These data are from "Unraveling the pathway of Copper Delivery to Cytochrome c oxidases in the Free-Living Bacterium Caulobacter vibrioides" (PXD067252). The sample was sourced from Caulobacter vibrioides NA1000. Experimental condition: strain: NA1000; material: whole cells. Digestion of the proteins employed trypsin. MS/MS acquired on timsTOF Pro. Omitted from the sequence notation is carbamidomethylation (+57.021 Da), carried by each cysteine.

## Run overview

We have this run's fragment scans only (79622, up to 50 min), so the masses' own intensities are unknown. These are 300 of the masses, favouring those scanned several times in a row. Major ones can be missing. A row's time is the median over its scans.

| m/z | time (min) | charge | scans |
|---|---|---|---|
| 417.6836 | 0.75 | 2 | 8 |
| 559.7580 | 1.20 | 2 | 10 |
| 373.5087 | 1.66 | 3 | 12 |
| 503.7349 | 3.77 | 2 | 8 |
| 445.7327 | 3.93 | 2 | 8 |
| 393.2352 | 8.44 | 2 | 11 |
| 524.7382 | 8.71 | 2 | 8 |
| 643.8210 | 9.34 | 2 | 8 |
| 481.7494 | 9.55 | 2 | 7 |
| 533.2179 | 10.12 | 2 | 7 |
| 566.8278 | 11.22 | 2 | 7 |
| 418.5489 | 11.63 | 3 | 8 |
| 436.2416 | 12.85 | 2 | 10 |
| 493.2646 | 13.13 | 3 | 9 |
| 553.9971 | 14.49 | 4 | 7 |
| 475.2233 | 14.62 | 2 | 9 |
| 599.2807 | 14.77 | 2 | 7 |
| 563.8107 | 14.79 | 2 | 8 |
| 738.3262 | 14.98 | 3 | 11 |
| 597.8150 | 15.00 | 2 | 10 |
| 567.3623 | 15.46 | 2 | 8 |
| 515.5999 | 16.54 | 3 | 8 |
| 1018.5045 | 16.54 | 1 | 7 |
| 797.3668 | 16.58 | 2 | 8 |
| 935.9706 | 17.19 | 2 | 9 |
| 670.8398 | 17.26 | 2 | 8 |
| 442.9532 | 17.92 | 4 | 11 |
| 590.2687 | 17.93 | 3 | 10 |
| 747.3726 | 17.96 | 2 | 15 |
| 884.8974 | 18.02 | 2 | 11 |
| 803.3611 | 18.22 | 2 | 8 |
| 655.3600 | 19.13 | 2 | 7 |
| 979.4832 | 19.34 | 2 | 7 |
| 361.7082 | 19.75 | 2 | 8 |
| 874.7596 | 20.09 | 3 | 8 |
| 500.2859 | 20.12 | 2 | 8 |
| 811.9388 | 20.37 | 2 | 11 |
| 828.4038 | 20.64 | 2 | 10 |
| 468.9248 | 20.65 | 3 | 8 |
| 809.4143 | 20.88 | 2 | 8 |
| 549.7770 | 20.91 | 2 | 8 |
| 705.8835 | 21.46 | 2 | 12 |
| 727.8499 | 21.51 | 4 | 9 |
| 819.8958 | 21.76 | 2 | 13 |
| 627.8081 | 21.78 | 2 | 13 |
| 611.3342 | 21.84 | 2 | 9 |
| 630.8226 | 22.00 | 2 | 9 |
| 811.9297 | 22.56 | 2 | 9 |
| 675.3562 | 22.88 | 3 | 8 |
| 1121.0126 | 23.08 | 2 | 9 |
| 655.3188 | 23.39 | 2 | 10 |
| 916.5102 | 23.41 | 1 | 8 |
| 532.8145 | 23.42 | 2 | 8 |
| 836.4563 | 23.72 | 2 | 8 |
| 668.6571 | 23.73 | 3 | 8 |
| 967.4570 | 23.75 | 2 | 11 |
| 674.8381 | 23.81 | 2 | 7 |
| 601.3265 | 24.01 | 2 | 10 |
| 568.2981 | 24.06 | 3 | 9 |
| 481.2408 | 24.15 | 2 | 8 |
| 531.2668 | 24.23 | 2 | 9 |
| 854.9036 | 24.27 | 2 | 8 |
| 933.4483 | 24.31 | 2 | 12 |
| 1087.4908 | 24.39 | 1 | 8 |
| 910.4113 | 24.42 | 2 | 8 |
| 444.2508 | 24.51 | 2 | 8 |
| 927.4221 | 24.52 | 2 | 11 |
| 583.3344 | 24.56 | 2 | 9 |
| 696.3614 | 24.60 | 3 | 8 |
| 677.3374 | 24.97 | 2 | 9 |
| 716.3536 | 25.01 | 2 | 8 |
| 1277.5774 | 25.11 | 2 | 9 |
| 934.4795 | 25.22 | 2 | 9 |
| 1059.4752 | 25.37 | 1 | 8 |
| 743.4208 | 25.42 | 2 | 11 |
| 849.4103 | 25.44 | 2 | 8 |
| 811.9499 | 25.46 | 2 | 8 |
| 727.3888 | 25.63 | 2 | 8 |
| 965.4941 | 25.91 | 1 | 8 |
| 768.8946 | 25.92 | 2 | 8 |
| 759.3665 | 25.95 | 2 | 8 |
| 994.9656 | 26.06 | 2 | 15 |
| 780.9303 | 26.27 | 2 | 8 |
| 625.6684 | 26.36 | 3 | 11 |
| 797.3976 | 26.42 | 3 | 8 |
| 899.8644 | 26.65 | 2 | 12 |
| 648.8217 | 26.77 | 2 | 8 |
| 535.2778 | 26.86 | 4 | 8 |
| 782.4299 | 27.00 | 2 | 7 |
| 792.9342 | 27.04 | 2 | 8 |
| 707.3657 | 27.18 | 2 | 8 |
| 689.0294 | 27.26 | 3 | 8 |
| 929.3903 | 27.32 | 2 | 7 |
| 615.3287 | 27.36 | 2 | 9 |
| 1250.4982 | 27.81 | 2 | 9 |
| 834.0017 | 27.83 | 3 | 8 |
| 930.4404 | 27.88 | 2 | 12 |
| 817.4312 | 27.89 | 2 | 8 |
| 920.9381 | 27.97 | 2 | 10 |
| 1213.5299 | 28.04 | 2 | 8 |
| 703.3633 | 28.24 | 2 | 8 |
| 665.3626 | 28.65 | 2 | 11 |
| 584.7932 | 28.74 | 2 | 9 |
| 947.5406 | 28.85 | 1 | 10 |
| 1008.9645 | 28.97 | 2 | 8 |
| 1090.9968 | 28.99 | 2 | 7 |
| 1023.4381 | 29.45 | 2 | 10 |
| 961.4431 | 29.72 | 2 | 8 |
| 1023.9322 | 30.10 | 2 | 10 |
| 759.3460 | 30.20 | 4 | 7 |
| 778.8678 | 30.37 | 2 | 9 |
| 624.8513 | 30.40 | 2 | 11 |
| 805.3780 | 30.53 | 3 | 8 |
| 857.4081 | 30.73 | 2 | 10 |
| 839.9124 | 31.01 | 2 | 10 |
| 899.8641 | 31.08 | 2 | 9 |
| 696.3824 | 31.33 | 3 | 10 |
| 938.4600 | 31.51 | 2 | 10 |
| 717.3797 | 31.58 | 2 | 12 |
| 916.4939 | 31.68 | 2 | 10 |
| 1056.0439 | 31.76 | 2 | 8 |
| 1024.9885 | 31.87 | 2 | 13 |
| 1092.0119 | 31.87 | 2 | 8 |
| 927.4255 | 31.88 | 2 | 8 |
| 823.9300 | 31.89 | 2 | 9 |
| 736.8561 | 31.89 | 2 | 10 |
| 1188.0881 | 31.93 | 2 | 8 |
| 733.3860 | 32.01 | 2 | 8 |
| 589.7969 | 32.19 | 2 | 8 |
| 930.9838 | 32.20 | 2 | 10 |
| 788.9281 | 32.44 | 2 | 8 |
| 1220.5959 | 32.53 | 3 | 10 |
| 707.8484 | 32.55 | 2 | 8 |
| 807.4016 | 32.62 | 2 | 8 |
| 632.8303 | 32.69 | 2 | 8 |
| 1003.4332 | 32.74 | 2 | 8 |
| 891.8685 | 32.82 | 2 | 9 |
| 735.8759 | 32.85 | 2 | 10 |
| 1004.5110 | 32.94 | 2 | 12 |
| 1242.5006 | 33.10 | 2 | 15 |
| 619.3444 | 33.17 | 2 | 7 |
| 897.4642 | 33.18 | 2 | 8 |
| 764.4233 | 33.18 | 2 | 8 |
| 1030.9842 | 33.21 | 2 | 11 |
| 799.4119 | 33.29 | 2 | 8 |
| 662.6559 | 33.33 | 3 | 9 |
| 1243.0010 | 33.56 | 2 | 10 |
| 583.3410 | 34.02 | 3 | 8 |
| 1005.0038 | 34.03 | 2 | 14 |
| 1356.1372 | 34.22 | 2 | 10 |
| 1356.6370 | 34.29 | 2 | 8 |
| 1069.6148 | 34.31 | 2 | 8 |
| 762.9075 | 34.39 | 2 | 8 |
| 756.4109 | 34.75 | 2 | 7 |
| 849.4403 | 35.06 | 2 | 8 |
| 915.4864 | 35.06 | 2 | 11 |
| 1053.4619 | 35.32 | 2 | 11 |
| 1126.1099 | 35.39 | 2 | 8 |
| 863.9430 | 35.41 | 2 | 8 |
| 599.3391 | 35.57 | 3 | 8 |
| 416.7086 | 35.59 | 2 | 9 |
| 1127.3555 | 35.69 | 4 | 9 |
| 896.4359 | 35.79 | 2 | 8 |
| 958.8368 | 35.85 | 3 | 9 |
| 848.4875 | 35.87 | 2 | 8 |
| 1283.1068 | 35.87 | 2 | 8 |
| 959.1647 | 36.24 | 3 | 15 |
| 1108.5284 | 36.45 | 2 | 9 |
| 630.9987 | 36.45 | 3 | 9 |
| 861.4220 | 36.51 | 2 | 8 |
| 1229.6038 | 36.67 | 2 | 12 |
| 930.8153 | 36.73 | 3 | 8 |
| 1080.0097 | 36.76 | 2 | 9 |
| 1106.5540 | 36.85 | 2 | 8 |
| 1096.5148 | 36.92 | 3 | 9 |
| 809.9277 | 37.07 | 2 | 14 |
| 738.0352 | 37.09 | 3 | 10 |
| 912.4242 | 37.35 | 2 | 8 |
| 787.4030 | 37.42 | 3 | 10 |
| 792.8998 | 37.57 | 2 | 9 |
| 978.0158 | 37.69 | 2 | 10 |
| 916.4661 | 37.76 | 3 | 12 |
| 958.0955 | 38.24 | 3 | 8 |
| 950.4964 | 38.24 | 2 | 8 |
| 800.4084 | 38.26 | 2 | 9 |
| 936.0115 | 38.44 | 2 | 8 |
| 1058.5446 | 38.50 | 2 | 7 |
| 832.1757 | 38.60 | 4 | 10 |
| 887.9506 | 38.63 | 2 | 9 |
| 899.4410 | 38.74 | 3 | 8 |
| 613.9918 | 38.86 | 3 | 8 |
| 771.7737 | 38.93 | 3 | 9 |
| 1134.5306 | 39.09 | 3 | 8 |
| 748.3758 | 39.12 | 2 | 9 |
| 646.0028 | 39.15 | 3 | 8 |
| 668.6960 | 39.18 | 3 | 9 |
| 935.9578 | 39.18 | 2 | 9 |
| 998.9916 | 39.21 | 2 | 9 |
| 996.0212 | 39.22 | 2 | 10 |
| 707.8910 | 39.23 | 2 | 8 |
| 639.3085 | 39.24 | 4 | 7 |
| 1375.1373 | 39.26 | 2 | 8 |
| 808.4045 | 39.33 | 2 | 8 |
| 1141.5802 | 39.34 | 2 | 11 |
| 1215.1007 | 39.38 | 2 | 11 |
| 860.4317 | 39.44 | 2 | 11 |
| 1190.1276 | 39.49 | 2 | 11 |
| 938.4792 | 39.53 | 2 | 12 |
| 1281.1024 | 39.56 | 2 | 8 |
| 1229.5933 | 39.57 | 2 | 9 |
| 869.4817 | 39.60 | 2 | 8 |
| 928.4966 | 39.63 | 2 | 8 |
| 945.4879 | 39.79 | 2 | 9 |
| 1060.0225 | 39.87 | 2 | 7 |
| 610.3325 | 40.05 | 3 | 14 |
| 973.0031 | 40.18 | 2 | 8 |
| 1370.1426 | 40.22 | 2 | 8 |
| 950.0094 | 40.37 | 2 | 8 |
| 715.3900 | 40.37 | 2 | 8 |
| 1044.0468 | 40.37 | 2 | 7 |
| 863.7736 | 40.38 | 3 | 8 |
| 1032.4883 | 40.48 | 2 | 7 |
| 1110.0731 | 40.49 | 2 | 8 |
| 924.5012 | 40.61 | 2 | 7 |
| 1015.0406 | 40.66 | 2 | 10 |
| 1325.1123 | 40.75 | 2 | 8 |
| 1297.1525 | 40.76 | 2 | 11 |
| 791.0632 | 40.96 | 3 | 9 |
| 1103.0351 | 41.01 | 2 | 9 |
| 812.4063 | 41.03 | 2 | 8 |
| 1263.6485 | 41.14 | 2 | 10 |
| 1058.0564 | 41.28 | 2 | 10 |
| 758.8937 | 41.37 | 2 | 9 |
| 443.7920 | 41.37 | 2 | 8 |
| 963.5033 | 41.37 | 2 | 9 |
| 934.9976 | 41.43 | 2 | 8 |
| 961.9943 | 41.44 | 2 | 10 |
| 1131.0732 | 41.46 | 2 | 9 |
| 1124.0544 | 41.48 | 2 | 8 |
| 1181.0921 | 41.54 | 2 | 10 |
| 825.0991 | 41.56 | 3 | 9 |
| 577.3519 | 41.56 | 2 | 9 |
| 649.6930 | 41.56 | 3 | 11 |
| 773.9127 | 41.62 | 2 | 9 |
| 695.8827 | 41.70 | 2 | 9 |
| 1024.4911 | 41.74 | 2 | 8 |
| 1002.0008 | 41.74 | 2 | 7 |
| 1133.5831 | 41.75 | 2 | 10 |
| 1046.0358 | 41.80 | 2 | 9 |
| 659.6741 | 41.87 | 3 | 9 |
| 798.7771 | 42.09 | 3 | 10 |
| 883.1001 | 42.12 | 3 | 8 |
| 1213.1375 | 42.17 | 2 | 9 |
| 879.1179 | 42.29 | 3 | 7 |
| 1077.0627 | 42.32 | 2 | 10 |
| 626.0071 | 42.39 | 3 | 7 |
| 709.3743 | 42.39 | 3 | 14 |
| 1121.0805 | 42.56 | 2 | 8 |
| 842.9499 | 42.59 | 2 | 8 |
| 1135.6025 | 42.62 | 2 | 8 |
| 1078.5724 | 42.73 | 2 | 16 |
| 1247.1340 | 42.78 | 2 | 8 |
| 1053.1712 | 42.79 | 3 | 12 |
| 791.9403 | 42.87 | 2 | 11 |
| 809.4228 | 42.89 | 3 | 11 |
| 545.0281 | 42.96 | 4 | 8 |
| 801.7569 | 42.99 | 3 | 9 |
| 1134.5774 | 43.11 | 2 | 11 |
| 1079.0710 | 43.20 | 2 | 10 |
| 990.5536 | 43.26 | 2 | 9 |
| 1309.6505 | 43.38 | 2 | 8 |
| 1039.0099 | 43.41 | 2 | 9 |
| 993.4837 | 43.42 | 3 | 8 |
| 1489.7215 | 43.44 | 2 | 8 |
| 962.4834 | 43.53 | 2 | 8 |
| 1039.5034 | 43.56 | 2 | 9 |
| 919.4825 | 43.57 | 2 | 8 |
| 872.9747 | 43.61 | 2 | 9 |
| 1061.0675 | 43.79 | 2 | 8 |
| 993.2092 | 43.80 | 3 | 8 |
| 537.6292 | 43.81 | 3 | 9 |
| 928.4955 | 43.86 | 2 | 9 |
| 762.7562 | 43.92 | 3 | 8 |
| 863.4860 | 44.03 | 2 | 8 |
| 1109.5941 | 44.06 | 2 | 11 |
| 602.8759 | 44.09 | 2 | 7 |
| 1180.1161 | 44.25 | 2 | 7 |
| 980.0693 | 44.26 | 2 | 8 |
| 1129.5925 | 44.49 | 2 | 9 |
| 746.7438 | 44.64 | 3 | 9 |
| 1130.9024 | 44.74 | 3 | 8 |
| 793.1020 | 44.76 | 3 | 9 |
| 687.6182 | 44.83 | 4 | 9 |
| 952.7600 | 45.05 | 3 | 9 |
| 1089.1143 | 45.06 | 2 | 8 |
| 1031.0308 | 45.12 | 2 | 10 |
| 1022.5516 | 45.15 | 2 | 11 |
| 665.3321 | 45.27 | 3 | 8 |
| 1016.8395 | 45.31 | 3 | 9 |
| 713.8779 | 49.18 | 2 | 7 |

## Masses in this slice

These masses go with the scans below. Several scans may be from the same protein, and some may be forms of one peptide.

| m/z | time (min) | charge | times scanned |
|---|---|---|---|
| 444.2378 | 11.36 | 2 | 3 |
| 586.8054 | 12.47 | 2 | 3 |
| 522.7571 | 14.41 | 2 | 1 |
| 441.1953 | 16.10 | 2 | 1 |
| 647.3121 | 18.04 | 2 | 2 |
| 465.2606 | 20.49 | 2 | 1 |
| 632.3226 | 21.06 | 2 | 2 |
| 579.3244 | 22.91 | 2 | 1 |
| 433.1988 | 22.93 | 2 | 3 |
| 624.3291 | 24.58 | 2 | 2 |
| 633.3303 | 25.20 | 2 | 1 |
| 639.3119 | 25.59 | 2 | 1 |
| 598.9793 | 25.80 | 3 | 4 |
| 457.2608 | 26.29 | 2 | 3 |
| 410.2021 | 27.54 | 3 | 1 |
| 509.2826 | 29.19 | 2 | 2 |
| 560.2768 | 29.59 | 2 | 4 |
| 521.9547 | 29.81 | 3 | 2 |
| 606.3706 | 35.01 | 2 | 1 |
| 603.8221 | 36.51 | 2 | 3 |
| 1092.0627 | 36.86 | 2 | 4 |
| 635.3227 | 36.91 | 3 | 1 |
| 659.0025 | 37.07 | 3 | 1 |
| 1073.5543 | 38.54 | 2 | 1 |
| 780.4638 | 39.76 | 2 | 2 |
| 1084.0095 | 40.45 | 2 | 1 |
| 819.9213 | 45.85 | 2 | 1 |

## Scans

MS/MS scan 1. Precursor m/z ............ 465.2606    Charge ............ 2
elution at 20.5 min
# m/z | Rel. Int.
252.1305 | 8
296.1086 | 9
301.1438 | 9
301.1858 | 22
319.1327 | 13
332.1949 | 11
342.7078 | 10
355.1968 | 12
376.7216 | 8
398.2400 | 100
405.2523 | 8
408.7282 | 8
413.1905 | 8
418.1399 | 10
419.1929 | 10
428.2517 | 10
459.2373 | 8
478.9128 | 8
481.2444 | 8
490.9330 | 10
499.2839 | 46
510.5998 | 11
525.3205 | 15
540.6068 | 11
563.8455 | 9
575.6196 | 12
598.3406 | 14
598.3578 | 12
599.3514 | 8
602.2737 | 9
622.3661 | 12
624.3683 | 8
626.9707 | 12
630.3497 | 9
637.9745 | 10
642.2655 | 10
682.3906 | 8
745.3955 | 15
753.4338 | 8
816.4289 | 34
Shortlist:
1. IAM(+15.99)VTPPGK [0.99]
Protein: Histidinol dehydrogenase (hisD, Q9A5V1)
Interpreted peaks: y3 (301.1858), y4 (398.2400), internal-AM(+15.99)VT (419.1929), y5 (499.2839), y6 (598.3578), y7 (745.3955), y8 (816.4289)

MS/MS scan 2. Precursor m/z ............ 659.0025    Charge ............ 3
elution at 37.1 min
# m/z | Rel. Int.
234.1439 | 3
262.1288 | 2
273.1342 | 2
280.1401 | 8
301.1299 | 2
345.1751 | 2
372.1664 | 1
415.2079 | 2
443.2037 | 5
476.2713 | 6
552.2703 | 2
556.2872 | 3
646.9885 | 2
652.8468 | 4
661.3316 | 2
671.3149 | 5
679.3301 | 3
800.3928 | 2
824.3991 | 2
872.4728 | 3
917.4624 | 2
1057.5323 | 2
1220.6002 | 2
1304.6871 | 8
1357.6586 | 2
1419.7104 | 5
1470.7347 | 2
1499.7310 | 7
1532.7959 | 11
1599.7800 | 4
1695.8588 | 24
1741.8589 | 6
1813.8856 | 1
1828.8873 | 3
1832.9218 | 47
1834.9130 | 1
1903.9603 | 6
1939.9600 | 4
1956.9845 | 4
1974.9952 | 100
Shortlist:
1. AAHYLDFERPIADLESK [0.99]
Protein: Acetyl-coenzyme A carboxylase carboxyl transferase subunit alpha (accA, B8H2N7)
Interpreted peaks: y2 (234.1439), b3-H2O (262.1288), internal-HY-CO (273.1342), b3 (280.1401), internal-HY (301.1299), y3-H2O (345.1751), internal-AHY (372.1664), a4 (415.2079), b4 (443.2037), y4 (476.2713), b9²⁺ (552.2703), b5 (556.2872), y11²⁺ (652.8468), b6 (671.3149), y8 (872.4728), y11 (1304.6871), y12 (1419.7104), b13 (1499.7310), y13 (1532.7959), y14 (1695.8588), b15 (1741.8589), b16 (1828.8873), y15 (1832.9218), y16 (1903.9603), parent (1974.9952)

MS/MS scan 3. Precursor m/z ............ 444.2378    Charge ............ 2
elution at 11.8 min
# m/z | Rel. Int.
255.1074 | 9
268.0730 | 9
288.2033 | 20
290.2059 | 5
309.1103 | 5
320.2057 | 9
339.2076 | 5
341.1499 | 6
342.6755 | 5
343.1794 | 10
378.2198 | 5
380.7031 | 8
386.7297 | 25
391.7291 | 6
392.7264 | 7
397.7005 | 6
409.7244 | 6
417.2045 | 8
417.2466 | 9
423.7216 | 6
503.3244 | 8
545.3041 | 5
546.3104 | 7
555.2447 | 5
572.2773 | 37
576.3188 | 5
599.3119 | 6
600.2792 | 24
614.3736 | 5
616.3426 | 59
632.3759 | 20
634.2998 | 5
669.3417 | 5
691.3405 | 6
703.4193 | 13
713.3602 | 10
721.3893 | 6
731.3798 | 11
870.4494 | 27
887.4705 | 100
Shortlist:
1. DRAQELR [0.99]
Protein: Acetyl-coenzyme A carboxylase carboxyl transferase subunit alpha (accA, B8H2N7)
Interpreted peaks: b2-NH3 (255.1074), y2 (288.2033), y6²⁺ (386.7297), y3 (417.2466), y4 (545.3041), a5 (572.2773), y5-NH3 (599.3119), b5 (600.2792), y5 (616.3426), b6 (713.3602), parent (887.4705)

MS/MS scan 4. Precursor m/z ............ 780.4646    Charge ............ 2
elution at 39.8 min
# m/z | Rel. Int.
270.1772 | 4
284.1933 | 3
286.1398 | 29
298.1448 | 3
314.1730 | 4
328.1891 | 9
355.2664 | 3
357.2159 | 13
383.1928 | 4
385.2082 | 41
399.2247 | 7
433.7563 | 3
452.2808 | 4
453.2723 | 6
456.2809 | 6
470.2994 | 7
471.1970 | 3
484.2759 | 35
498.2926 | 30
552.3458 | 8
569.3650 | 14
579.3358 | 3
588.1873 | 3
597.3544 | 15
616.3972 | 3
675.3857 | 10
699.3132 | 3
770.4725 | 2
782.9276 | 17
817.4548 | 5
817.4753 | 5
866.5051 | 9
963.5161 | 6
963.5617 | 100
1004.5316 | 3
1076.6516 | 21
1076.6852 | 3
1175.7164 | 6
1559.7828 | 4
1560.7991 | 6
Shortlist:
1. VDAVVLPPPAQALAAK [0.90]
Protein: Sodium export permease protein (CCNA_03407, A0A0H3CBI4)
Interpreted peaks: b3 (286.1398), a4 (357.2159), b4 (385.2082), y9²⁺ (433.7563), y5-NH3 (456.2809), b5 (484.2759), a6 (569.3650), b6 (597.3544), y9 (866.5051), y10 (963.5617), y11 (1076.6516), y12 (1175.7164)

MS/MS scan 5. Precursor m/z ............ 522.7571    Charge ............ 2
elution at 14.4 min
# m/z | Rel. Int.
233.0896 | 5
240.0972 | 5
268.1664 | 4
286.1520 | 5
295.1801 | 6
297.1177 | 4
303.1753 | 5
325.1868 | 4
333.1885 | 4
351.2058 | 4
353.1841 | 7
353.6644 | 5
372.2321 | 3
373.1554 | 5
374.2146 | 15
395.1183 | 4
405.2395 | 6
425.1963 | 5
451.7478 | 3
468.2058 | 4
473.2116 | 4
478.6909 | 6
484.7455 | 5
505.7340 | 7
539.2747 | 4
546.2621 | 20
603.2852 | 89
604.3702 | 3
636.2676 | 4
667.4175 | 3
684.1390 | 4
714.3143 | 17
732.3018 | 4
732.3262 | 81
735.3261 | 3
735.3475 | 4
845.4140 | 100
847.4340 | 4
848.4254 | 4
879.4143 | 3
Shortlist:
1. AQLEGGDAAGR [0.99]
Protein: Sodium export permease protein (CCNA_03407, A0A0H3CBI4)
Interpreted peaks: y3-NH3 (286.1520), b3-H2O (295.1801), y3 (303.1753), y4 (374.2146), y6 (546.2621), y7 (603.2852), y8-H2O (714.3143), y8 (732.3262), y9 (845.4140)

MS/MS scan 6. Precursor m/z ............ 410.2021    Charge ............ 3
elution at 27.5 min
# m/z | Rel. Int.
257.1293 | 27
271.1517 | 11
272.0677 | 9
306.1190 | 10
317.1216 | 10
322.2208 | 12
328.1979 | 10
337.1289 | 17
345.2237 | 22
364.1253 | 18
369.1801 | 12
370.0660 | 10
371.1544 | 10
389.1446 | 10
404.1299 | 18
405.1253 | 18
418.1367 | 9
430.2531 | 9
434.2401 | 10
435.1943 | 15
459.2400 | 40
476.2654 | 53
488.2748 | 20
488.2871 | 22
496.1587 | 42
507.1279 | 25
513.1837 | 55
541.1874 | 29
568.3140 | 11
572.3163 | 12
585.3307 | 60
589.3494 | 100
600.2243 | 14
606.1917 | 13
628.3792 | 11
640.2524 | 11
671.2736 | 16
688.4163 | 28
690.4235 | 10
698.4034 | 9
Shortlist:
1. CQDHVLMLGR [0.99]
Protein: Hypoxia transcriptional regulator FixK (fixK, A0A0H3C6K6)
Interpreted peaks: b2-NH3 (272.0677), y3-NH3 (328.1979), y3 (345.2237), b3 (404.1299), y4-NH3 (459.2400), y4 (476.2654), b4 (541.1874), y5-NH3 (572.3163), y5 (589.3494), b5 (640.2524), y6 (688.4163)

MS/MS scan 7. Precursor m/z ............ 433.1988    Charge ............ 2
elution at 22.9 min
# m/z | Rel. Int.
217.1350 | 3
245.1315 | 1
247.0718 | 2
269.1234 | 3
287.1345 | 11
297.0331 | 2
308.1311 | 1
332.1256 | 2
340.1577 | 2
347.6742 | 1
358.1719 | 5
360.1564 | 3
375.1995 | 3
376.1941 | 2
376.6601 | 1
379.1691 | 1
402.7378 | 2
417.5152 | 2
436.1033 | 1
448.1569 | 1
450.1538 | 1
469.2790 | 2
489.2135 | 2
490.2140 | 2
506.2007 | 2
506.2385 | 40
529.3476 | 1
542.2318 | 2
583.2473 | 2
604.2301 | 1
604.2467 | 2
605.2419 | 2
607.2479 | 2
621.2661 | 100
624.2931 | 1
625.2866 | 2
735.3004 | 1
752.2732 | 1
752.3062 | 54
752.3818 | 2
Shortlist:
1. LMDMAER [0.99]
Protein: Acetyl-coenzyme A carboxylase carboxyl transferase subunit alpha (accA, B8H2N7)
Interpreted peaks: a2 (217.1350), b2 (245.1315), y2-NH3 (287.1345), internal-MAE (332.1256), y3-NH3 (358.1719), b3 (360.1564), y3 (375.1995), y6²⁺ (376.6601), y4-NH3 (489.2135), y4 (506.2385), y5 (621.2661), y6 (752.3062)

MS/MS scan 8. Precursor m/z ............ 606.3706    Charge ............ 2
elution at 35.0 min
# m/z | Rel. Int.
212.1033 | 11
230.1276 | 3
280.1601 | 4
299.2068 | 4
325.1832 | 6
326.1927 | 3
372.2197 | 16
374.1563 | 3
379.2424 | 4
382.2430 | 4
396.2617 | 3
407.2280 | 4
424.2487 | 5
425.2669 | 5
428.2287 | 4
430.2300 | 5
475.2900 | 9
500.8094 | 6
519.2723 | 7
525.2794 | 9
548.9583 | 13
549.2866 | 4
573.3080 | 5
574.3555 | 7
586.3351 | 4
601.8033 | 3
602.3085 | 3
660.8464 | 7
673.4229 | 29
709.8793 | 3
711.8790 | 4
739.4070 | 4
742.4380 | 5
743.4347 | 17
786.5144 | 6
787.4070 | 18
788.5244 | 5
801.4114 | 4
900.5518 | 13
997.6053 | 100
Shortlist:
1. LTPNIVVVGATK [0.99]
Protein: Polyisoprenylphosphate hexose-1-phosphotransferase hfsE (hfsE, A0A0H3CAU6)
Interpreted peaks: internal-PN (212.1033), y5 (475.2900), y6 (574.3555), y7 (673.4229), y8 (786.5144), y9 (900.5518), y10 (997.6053)

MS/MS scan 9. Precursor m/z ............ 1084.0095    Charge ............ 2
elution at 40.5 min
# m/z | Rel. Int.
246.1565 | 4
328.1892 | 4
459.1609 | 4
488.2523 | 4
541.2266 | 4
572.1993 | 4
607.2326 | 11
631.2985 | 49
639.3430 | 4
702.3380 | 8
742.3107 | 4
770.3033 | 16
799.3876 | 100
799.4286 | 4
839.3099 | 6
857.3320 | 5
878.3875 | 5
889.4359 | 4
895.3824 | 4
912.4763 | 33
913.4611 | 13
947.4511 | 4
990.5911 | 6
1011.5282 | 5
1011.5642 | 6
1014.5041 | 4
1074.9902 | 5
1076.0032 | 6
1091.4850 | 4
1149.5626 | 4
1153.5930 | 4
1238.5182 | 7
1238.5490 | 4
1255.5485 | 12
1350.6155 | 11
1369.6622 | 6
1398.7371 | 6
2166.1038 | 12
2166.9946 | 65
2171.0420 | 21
Shortlist:
1. TFENDYSLDAVLPAPGACAR [0.90]
Protein: Hypoxia transcriptional regulator FixK (fixK, A0A0H3C6K6)
Interpreted peaks: y2 (246.1565), b5 (607.2326), y6 (631.2985), y7 (702.3380), b6 (770.3033), y8 (799.3876), b7-H2O (839.3099), b7 (857.3320), y9 (912.4763), y10 (1011.5282), parent-H2O²⁺ (1074.9902), b11-NH3 (1238.5182), b11 (1255.5485), b12-H2O (1350.6155)

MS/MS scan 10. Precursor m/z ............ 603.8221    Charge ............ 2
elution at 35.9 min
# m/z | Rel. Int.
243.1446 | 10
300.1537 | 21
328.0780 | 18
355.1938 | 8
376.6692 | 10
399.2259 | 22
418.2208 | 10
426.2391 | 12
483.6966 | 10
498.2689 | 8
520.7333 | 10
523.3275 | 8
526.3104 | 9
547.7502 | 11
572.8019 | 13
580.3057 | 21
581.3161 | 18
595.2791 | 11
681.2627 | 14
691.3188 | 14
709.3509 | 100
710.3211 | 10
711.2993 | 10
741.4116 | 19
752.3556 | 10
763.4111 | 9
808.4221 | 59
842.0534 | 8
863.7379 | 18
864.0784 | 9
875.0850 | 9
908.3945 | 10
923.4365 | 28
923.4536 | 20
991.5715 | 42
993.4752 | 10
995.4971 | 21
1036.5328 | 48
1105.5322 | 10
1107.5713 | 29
Shortlist:
1. VALDVEYIER [0.99]
Protein: Polyisoprenylphosphate hexose-1-phosphotransferase hfsE (hfsE, A0A0H3CAU6)
Interpreted peaks: internal-ALD (300.1537), b4 (399.2259), y4 (580.3057), y5 (709.3509), y6 (808.4221), y7 (923.4536), y8 (1036.5328), y9 (1107.5713)

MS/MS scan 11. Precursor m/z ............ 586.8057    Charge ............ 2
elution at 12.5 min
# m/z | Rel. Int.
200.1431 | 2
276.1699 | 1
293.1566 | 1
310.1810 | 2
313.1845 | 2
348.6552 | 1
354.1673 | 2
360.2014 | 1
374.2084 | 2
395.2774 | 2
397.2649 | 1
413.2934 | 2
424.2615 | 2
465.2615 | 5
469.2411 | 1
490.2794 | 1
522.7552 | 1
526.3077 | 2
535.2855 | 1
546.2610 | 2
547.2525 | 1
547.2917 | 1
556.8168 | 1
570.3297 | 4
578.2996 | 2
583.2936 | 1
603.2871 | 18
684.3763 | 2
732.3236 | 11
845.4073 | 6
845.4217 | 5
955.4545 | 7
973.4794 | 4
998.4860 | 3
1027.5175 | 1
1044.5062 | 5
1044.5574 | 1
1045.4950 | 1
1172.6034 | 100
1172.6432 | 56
Compared with scan 5, this peptide measures about 128.10 Da heavier. Shared peaks include that scan's y4, y6, y7, y8 and y9.
Shortlist:
1. KAQLEGGDAAGR [0.99]
Protein: Sodium export permease protein (CCNA_03407, A0A0H3CBI4)
Interpreted peaks: b2 (200.1431), internal-AQL (313.1845), y4 (374.2084), b4-NH3 (424.2615), y11²⁺ (522.7552), y6 (546.2610), b5 (570.3297), parent-NH3²⁺ (578.2996), y7 (603.2871), b7 (684.3763), y8 (732.3236), y9 (845.4073), y10-H2O (955.4545), y10 (973.4794), b11 (998.4860), y11 (1044.5062), parent (1172.6034)

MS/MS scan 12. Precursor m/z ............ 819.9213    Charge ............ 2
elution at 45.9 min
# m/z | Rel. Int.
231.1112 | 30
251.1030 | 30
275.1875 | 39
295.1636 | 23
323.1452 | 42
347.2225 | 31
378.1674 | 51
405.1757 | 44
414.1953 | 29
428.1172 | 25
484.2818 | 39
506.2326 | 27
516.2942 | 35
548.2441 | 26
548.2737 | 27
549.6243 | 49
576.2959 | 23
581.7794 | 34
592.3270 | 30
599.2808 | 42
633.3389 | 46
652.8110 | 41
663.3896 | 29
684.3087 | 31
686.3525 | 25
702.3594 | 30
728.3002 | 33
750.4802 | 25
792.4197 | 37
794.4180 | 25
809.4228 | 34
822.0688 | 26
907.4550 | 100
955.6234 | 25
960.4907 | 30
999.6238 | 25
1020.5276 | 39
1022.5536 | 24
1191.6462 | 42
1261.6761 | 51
Shortlist:
1. DYVAGLIDEFVELR [0.90]
Protein: Acetyl-coenzyme A carboxylase carboxyl transferase subunit alpha (accA, B8H2N7)
Interpreted peaks: a2 (251.1030), b3 (378.1674), b5 (506.2326), y5 (663.3896), y6 (792.4197), y7 (907.4550), y8 (1020.5276), y11 (1261.6761)

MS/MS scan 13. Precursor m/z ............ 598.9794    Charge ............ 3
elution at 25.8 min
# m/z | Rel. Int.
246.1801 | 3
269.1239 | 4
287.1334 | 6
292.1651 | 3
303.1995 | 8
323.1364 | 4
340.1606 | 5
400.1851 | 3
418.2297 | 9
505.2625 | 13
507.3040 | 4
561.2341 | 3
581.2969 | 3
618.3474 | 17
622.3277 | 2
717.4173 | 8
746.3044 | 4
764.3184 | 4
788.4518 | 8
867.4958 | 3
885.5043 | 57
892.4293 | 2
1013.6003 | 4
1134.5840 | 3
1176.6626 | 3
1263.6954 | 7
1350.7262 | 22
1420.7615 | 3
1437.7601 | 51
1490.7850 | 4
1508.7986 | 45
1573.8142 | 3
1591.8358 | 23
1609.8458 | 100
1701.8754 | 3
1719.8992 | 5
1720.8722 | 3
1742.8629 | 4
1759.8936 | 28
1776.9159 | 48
Shortlist:
1. (+42.01)-MASLSNLDRFKSDLR [0.55]
Protein: DUF4145 domain-containing protein (CA606_14100, A0A290N1F3), if the peptide is right
Interpreted peaks: y5 (618.3474), y10 (1263.6954), y11 (1350.7262)

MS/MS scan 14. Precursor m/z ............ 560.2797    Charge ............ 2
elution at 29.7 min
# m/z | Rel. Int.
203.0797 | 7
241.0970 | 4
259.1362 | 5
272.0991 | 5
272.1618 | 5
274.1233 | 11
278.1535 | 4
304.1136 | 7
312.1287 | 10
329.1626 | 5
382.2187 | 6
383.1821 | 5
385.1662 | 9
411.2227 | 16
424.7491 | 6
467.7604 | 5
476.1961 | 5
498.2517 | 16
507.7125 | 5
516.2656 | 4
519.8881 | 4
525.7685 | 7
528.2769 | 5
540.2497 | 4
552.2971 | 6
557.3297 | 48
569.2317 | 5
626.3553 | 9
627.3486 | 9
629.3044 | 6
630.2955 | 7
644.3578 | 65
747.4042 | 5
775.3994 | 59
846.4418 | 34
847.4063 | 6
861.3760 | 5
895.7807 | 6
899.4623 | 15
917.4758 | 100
Shortlist:
1. AMAAMSPAELK [0.99]
Protein: Acetyl-coenzyme A carboxylase carboxyl transferase subunit alpha (accA, B8H2N7)
Interpreted peaks: b3 (274.1233), internal-PAEL (411.2227), b5 (476.1961), y5 (557.3297), y6-H2O (626.3553), y6 (644.3578), y7 (775.3994), y8 (846.4418), y9-H2O (899.4623), y9 (917.4758)

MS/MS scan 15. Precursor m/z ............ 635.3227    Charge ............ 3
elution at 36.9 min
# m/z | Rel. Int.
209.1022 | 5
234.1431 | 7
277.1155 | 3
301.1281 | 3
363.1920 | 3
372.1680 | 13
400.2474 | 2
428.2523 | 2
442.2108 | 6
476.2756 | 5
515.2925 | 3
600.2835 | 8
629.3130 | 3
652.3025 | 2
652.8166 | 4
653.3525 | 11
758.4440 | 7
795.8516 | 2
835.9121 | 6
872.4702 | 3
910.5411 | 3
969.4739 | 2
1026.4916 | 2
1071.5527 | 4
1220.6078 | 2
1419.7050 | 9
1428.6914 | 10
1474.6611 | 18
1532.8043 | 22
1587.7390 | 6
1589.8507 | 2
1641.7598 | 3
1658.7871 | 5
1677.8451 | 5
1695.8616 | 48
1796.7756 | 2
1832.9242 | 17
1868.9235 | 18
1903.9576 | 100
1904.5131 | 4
Compared with scan 2, the neutral mass is about 71.04 Da lighter. The peaks in common include that scan's y2, y4, y8, y12, y13, y14 and y15. Shifted by that mass: scan 2's b3 to 209.1022 (b2 here), b4 to 372.1680 (b3 here), b6 to 600.2835 (b5 here), b13 to 1428.6914 (b12 here).
Shortlist:
1. AHYLDFERPIADLESK [0.99]
Protein: Acetyl-coenzyme A carboxylase carboxyl transferase subunit alpha (accA, B8H2N7)
Interpreted peaks: b2 (209.1022), y2 (234.1431), internal-HY (301.1281), y3 (363.1920), b3 (372.1680), y4 (476.2756), b5 (600.2835), parent-H2O³⁺ (629.3130), b14²⁺ (835.9121), y8 (872.4702), y12 (1419.7050), b12 (1428.6914), y13 (1532.8043), y14-H2O (1677.8451), y14 (1695.8616), y15 (1832.9242), parent (1903.9576)

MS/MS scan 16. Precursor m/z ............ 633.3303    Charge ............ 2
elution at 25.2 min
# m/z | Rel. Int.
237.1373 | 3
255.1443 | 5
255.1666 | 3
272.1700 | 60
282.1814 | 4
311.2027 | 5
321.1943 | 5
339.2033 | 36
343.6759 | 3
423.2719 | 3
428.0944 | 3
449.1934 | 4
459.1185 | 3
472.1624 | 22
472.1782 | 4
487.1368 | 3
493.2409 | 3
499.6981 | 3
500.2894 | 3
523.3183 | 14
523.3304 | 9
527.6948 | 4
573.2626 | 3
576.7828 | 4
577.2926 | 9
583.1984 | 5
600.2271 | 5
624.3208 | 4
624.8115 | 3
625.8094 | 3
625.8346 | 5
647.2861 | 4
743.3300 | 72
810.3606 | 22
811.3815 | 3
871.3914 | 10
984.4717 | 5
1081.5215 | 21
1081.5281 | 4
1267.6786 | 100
Shortlist:
1. IAPLQPGSDDPR [0.99]
Protein: MarR-family transcriptional regulator (CCNA_03025, A0A0H3CC21)
Interpreted peaks: y2-NH3 (255.1443), y2 (272.1700), b3 (282.1814), internal-PLQ (339.2033), internal-PGSDD (472.1624), b5 (523.3183), y11²⁺ (576.7828), parent-H2O²⁺ (624.3208), parent-NH3²⁺ (624.8115), y7 (743.3300), y8 (871.3914), y9 (984.4717), y10 (1081.5281)

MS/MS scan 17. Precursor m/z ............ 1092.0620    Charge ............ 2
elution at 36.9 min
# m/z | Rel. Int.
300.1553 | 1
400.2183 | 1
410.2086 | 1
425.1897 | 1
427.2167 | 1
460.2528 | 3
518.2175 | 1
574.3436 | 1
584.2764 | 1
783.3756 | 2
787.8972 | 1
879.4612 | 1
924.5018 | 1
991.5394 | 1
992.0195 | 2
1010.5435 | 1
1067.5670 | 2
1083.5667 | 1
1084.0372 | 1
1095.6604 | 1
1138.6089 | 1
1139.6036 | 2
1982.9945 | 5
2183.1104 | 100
Shortlist:
1. VTPEAIGDYVAGSNHVLPTSR [0.90]
Protein: Histidinol dehydrogenase (hisD, Q9A5V1)
Interpreted peaks: b4 (427.2167), y4 (460.2528), b8 (783.3756), y19²⁺ (992.0195), y9 (1010.5435), y10 (1067.5670), y11 (1138.6089), y19 (1982.9945), parent (2183.1104)

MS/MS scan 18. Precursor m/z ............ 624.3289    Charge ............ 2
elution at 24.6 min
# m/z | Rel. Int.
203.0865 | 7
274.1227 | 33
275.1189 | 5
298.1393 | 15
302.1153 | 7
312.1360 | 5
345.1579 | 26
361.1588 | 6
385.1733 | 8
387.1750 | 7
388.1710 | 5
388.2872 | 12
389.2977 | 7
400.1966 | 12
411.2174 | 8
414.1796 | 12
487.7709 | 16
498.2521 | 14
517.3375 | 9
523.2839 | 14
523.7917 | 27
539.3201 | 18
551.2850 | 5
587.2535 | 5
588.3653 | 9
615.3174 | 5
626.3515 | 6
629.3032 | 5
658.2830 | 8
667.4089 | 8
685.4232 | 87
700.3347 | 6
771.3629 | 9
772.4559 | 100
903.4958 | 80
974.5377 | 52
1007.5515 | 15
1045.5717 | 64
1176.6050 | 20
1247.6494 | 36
Against scan 14, this peptide measures about 128.10 Da heavier. Shared peaks include that scan's b3. Shifted by that mass: scan 14's y5 to 685.4232 (y6 here), y6 to 772.4559 (y7 here), y7 to 903.4958 (y8 here), y8 to 974.5377 (y9 here), y9 to 1045.5717 (y10 here).
Shortlist:
1. AMAAMSPAELKK [0.99]
Protein: Acetyl-coenzyme A carboxylase carboxyl transferase subunit alpha (accA, B8H2N7)
Interpreted peaks: b2 (203.0865), b3 (274.1227), internal-PAE (298.1393), b4 (345.1579), internal-SPAE (385.1733), y3 (388.2872), y9²⁺ (487.7709), y4 (517.3375), y10²⁺ (523.2839), internal-PAELK (539.3201), b11²⁺ (551.2850), y5 (588.3653), parent-H2O²⁺ (615.3174), y6-H2O (667.4089), y6 (685.4232), y7 (772.4559), y8 (903.4958), y9 (974.5377), y10 (1045.5717), y11 (1176.6050), parent (1247.6494)

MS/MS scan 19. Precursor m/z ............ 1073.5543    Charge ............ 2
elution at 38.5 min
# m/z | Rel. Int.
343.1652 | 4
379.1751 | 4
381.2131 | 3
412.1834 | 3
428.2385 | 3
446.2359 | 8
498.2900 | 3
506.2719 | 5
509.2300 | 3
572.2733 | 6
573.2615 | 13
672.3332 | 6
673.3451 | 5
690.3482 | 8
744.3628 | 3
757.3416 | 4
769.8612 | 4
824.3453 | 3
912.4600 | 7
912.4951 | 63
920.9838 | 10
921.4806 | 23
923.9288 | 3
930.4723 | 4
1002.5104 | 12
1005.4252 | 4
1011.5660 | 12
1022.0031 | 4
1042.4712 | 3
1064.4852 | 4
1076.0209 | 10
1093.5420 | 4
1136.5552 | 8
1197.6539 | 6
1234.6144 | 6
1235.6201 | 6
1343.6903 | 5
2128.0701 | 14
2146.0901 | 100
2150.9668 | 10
Shortlist:
1. AAYPSTVLM(+15.99)NAVPAQVAGVDR [0.90]
Protein: Histidinol dehydrogenase (hisD, Q9A5V1)
Interpreted peaks: y4 (446.2359), internal-PSTVL (498.2900), b6-H2O (573.2615), y13²⁺ (672.3332), b7 (690.3482), y18-NH3²⁺ (912.4600), y9 (912.4951), y18²⁺ (920.9838), y19²⁺ (1002.5104), y10 (1011.5660), b12 (1234.6144), b12 M+1 (1235.6201), y13 (1343.6903), parent (2146.0901)

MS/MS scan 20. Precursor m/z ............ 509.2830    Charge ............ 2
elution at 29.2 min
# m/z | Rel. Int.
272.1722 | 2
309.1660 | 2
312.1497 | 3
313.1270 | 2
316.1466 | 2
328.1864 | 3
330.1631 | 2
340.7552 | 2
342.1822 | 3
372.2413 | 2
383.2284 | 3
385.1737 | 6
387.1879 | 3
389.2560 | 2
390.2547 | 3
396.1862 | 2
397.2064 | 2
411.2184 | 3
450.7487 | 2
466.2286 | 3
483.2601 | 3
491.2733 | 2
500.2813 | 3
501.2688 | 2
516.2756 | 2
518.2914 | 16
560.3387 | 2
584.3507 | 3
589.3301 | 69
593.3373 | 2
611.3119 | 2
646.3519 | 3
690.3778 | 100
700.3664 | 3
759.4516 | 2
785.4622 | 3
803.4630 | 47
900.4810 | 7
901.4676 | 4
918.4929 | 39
Shortlist:
1. VDLTAETIR [0.99]
Protein: Histidinol dehydrogenase (hisD, Q9A5V1)
Interpreted peaks: b3 (328.1864), internal-DLT (330.1631), y3 (389.2560), b4-H2O (411.2184), y8-H2O²⁺ (450.7487), y4-H2O (500.2813), y4-NH3 (501.2688), y4 (518.2914), y5 (589.3301), b6-H2O (611.3119), y6 (690.3778), y7-H2O (785.4622), y7 (803.4630), y8-H2O (900.4810), y8-NH3 (901.4676), y8 (918.4929)

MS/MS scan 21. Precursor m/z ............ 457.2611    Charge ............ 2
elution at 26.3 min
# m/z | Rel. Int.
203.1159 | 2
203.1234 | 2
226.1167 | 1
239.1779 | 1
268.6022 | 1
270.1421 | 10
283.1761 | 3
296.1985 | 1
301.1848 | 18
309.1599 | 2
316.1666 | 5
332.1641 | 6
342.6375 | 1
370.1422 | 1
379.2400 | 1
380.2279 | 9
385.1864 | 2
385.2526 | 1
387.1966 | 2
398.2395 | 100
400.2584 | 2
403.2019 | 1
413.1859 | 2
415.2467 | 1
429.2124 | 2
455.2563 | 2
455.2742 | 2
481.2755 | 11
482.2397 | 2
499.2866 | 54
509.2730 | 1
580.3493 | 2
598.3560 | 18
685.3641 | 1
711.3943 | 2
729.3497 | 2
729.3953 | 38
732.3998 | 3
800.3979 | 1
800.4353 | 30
Against scan 1, this peptide measures about 16.00 Da lighter. Recurring here: that scan's y3, y4, y5 and y6. Moved by the same mass: that scan's y7 to 729.3953, y8 to 800.4353.
Shortlist:
1. IAMVTPPGK [0.99]
Protein: Histidinol dehydrogenase (hisD, Q9A5V1)
Interpreted peaks: y3-H2O (283.1761), y3 (301.1848), b3 (316.1666), internal-MVT (332.1641), y4-H2O (380.2279), y4 (398.2395), internal-AMVT (403.2019), internal-MVTP (429.2124), y5-H2O (481.2755), y5 (499.2866), y6-H2O (580.3493), y6 (598.3560), y7 (729.3953), y8 (800.4353)

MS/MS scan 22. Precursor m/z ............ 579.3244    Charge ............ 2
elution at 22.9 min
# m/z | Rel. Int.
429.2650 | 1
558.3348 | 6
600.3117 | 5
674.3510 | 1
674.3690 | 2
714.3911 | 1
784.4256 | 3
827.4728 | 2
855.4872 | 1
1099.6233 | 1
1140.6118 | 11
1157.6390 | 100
Shortlist:
1. RGALSDLAAQR [0.60]
Protein: Hypoxia transcriptional regulator FixK (fixK, A0A0H3C6K6), if the peptide is right
Interpreted peaks: y5 (558.3348), b6 (600.3117), b8 (784.4256), parent (1157.6390)

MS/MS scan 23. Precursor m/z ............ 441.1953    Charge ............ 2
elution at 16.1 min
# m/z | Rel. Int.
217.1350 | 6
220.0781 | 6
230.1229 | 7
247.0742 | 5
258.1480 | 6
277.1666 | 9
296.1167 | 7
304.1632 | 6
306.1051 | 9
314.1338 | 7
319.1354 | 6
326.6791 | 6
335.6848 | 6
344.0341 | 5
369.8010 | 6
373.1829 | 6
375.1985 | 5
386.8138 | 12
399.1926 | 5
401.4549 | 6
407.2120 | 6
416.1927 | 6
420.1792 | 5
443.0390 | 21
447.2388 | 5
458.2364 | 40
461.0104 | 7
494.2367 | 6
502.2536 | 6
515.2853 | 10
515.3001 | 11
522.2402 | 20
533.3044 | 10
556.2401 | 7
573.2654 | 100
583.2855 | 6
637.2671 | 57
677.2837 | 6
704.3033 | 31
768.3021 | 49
Relative to scan 7, this peptide measures about 15.99 Da heavier. Shared peaks include that scan's y3. Moved by the same mass: scan 7's y4 to 522.2402, y5 to 637.2671, y6 to 768.3021.
Shortlist:
1. LMDM(+15.99)AER [0.99]
Protein: Acetyl-coenzyme A carboxylase carboxyl transferase subunit alpha (accA, B8H2N7)
Interpreted peaks: a2 (217.1350), y2 (304.1632), y5²⁺ (319.1354), y3 (375.1985), y4-CH4SO (458.2364), y4 (522.2402), y5-CH4SO (573.2654), y5 (637.2671), y6-CH4SO (704.3033), y6 (768.3021)

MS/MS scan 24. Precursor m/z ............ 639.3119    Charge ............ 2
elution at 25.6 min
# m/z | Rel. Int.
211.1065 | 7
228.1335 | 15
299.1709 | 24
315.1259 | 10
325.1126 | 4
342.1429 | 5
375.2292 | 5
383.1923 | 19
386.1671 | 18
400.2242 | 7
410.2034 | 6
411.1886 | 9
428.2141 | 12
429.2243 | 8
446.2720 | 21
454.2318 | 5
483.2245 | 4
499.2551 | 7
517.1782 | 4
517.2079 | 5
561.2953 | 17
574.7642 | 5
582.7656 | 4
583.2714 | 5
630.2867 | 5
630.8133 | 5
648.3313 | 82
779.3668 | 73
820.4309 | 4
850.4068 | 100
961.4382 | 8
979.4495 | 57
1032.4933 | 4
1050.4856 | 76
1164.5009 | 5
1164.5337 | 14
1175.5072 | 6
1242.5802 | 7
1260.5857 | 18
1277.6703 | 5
Shortlist:
1. INAEAMSDATVR [0.99]
Protein: Hypoxia transcriptional regulator FixK (fixK, A0A0H3C6K6)
Interpreted peaks: b2-NH3 (211.1065), b2 (228.1335), b3 (299.1709), y3 (375.2292), internal-NAEA (386.1671), b4-H2O (410.2034), b4-NH3 (411.1886), b4 (428.2141), y4 (446.2720), b5 (499.2551), y5 (561.2953), y11²⁺ (582.7656), y11²⁺ M+1 (583.2714), b6 (630.2867), y6 (648.3313), y7 (779.3668), y8 (850.4068), y9-H2O (961.4382), y9 (979.4495), y10 (1050.4856), y11 (1164.5337)

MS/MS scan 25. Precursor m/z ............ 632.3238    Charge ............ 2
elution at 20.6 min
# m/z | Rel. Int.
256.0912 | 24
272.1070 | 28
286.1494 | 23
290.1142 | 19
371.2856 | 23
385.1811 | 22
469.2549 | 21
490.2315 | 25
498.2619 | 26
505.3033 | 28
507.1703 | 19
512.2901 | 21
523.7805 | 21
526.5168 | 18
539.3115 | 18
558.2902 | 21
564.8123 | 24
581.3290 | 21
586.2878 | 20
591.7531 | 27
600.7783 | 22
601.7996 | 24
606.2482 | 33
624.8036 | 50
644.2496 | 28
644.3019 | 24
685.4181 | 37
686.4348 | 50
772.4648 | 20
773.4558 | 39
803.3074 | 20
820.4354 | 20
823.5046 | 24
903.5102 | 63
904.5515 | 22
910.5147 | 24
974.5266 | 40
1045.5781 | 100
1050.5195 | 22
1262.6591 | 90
Compared with scan 18, the neutral mass is about 15.99 Da heavier. Shared peaks include that scan's y6, y7, y8, y9 and y10. Shifted by that mass: that scan's b3 to 290.1142.
Shortlist:
1. AM(+15.99)AAMSPAELKK [0.90]
Protein: Acetyl-coenzyme A carboxylase carboxyl transferase subunit alpha (accA, B8H2N7)
Interpreted peaks: b3-H2O (272.1070), b3 (290.1142), y6 (685.4181), y7 (772.4648), y8 (903.5102), y9 (974.5266), y10 (1045.5781)

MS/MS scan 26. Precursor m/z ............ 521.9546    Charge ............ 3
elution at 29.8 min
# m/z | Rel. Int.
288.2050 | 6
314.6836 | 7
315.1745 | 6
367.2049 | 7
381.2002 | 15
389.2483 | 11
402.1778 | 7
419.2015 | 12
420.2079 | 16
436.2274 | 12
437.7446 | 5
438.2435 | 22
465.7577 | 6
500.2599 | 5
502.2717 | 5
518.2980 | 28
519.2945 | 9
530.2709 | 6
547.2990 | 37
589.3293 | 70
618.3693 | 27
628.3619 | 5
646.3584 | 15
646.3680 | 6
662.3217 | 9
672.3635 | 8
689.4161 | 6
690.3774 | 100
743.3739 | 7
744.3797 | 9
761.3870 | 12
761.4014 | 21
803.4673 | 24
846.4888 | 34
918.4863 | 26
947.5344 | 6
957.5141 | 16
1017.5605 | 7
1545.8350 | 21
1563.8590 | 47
Compared with scan 20, this peptide measures about 546.29 Da heavier. Recurring here: that scan's y3, y4, y5, y6, y7 and y8.
Shortlist:
1. RFDKVDLTAETIR [0.99]
Protein: Histidinol dehydrogenase (hisD, Q9A5V1)
Interpreted peaks: y2 (288.2050), b5-H2O²⁺ (314.6836), b5-NH3²⁺ (315.1745), b6²⁺ (381.2002), y3 (389.2483), b3-NH3 (402.1778), b3 (419.2015), b7²⁺ (437.7446), y4 (518.2980), b4-NH3 (530.2709), b4 (547.2990), y5 (589.3293), a5 (618.3693), b5-H2O (628.3619), b5 (646.3680), y6-H2O (672.3635), y6 (690.3774), b6-H2O (743.3739), b6-NH3 (744.3797), b6 (761.3870), y7 (803.4673), y8 (918.4863), b8-H2O (957.5141), y9 (1017.5605), parent (1563.8590)

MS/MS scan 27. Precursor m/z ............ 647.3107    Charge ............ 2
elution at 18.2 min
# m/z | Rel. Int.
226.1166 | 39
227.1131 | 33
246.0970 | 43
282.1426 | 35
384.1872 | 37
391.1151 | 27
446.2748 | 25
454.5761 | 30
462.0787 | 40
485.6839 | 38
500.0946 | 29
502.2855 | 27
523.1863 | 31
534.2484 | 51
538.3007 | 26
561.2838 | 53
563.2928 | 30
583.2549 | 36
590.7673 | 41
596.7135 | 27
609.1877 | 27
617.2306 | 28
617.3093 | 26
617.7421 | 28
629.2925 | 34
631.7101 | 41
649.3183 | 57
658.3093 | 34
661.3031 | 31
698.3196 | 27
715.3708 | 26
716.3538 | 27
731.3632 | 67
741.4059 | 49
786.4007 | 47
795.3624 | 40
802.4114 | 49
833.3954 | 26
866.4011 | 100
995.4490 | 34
Against scan 24, the neutral mass is about 16.00 Da heavier. Shared peaks include that scan's y4. Moved by the same mass, divided by the ion's charge: that scan's y7 to 795.3624, y8 to 866.4011, y9 to 995.4490, y11²⁺ to 590.7673.
Shortlist:
1. INAEAM(+15.99)SDATVR [0.90]
Protein: Hypoxia transcriptional regulator FixK (fixK, A0A0H3C6K6)
Interpreted peaks: b3-NH3 (282.1426), y4 (446.2748), y11²⁺ (590.7673), y7 (795.3624), y8-CH4SO (802.4114), y8 (866.4011), y9 (995.4490)

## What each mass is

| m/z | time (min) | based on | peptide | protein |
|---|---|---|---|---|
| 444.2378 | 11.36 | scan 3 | DRAQELR | accA |
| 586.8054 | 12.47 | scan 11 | KAQLEGGDAAGR | Sodium export permease protein (A0A0H3CBI4) |
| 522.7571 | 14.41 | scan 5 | AQLEGGDAAGR | Sodium export permease protein (A0A0H3CBI4) |
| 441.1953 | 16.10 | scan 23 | LMDM(+15.99)AER | accA |
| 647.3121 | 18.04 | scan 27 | INAEAM(+15.99)SDATVR | fixK |
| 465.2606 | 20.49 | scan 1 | IAM(+15.99)VTPPGK | hisD |
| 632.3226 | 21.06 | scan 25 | AM(+15.99)AAMSPAELKK | accA |
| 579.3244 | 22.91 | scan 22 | RGALSDLAAQR (uncertain) | fixK, if the peptide is right |
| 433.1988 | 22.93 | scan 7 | LMDMAER | accA |
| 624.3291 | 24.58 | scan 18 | AMAAMSPAELKK | accA |
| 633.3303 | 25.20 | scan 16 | IAPLQPGSDDPR | MarR-family transcriptional regulator (A0A0H3CC21) |
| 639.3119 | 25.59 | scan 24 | INAEAMSDATVR | fixK |
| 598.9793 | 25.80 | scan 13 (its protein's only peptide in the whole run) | (+42.01)-MASLSNLDRFKSDLR (uncertain) | DUF4145 domain-containing protein (A0A290N1F3), if the peptide is right (rests on one peptide) |
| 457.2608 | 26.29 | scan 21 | IAMVTPPGK | hisD |
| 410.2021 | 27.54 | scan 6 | CQDHVLMLGR | fixK |
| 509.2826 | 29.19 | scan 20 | VDLTAETIR | hisD |
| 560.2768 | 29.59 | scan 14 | AMAAMSPAELK | accA |
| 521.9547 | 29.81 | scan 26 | RFDKVDLTAETIR | hisD |
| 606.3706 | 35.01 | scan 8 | LTPNIVVVGATK | hfsE |
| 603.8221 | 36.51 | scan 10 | VALDVEYIER | hfsE |
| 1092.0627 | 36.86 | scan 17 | VTPEAIGDYVAGSNHVLPTSR | hisD |
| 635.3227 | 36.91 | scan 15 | AHYLDFERPIADLESK | accA |
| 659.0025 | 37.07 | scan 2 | AAHYLDFERPIADLESK | accA |
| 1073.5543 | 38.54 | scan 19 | AAYPSTVLM(+15.99)NAVPAQVAGVDR | hisD |
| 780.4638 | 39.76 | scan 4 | VDAVVLPPPAQALAAK | Sodium export permease protein (A0A0H3CBI4) |
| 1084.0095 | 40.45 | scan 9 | TFENDYSLDAVLPAPGACAR | fixK |
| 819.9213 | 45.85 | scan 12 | DYVAGLIDEFVELR | accA |

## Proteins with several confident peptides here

- Scans 1, 17, 19, 20, 21 and 26: 5 peptides of Histidinol dehydrogenase (hisD, Q9A5V1). These scans cover residues 54-66, 135-164 and 350-370 of its 428 residues.
- Scans 2, 3, 7, 12, 14, 15, 18, 23 and 25: 7 peptides of Acetyl-coenzyme A carboxylase carboxyl transferase subunit alpha (accA, B8H2N7). These scans cover residues 2-18, 43-49, 75-88, 144-150 and 294-305 of its 320 residues.
- Scans 4, 5 and 11: 3 peptides of Sodium export permease protein (CCNA_03407, A0A0H3CBI4). These scans cover residues 99-110 and 129-144 of its 476 residues.
- Scans 6, 9, 24 and 27: 3 peptides of Hypoxia transcriptional regulator FixK (fixK, A0A0H3C6K6). These scans cover residues 9-28, 86-97 and 129-138 of its 216 residues. Scan 22 may belong here too.
- Scans 8 and 10: 2 peptides of Polyisoprenylphosphate hexose-1-phosphotransferase hfsE (hfsE, A0A0H3CAU6). These scans cover residues 173-184 and 467-476 of its 501 residues.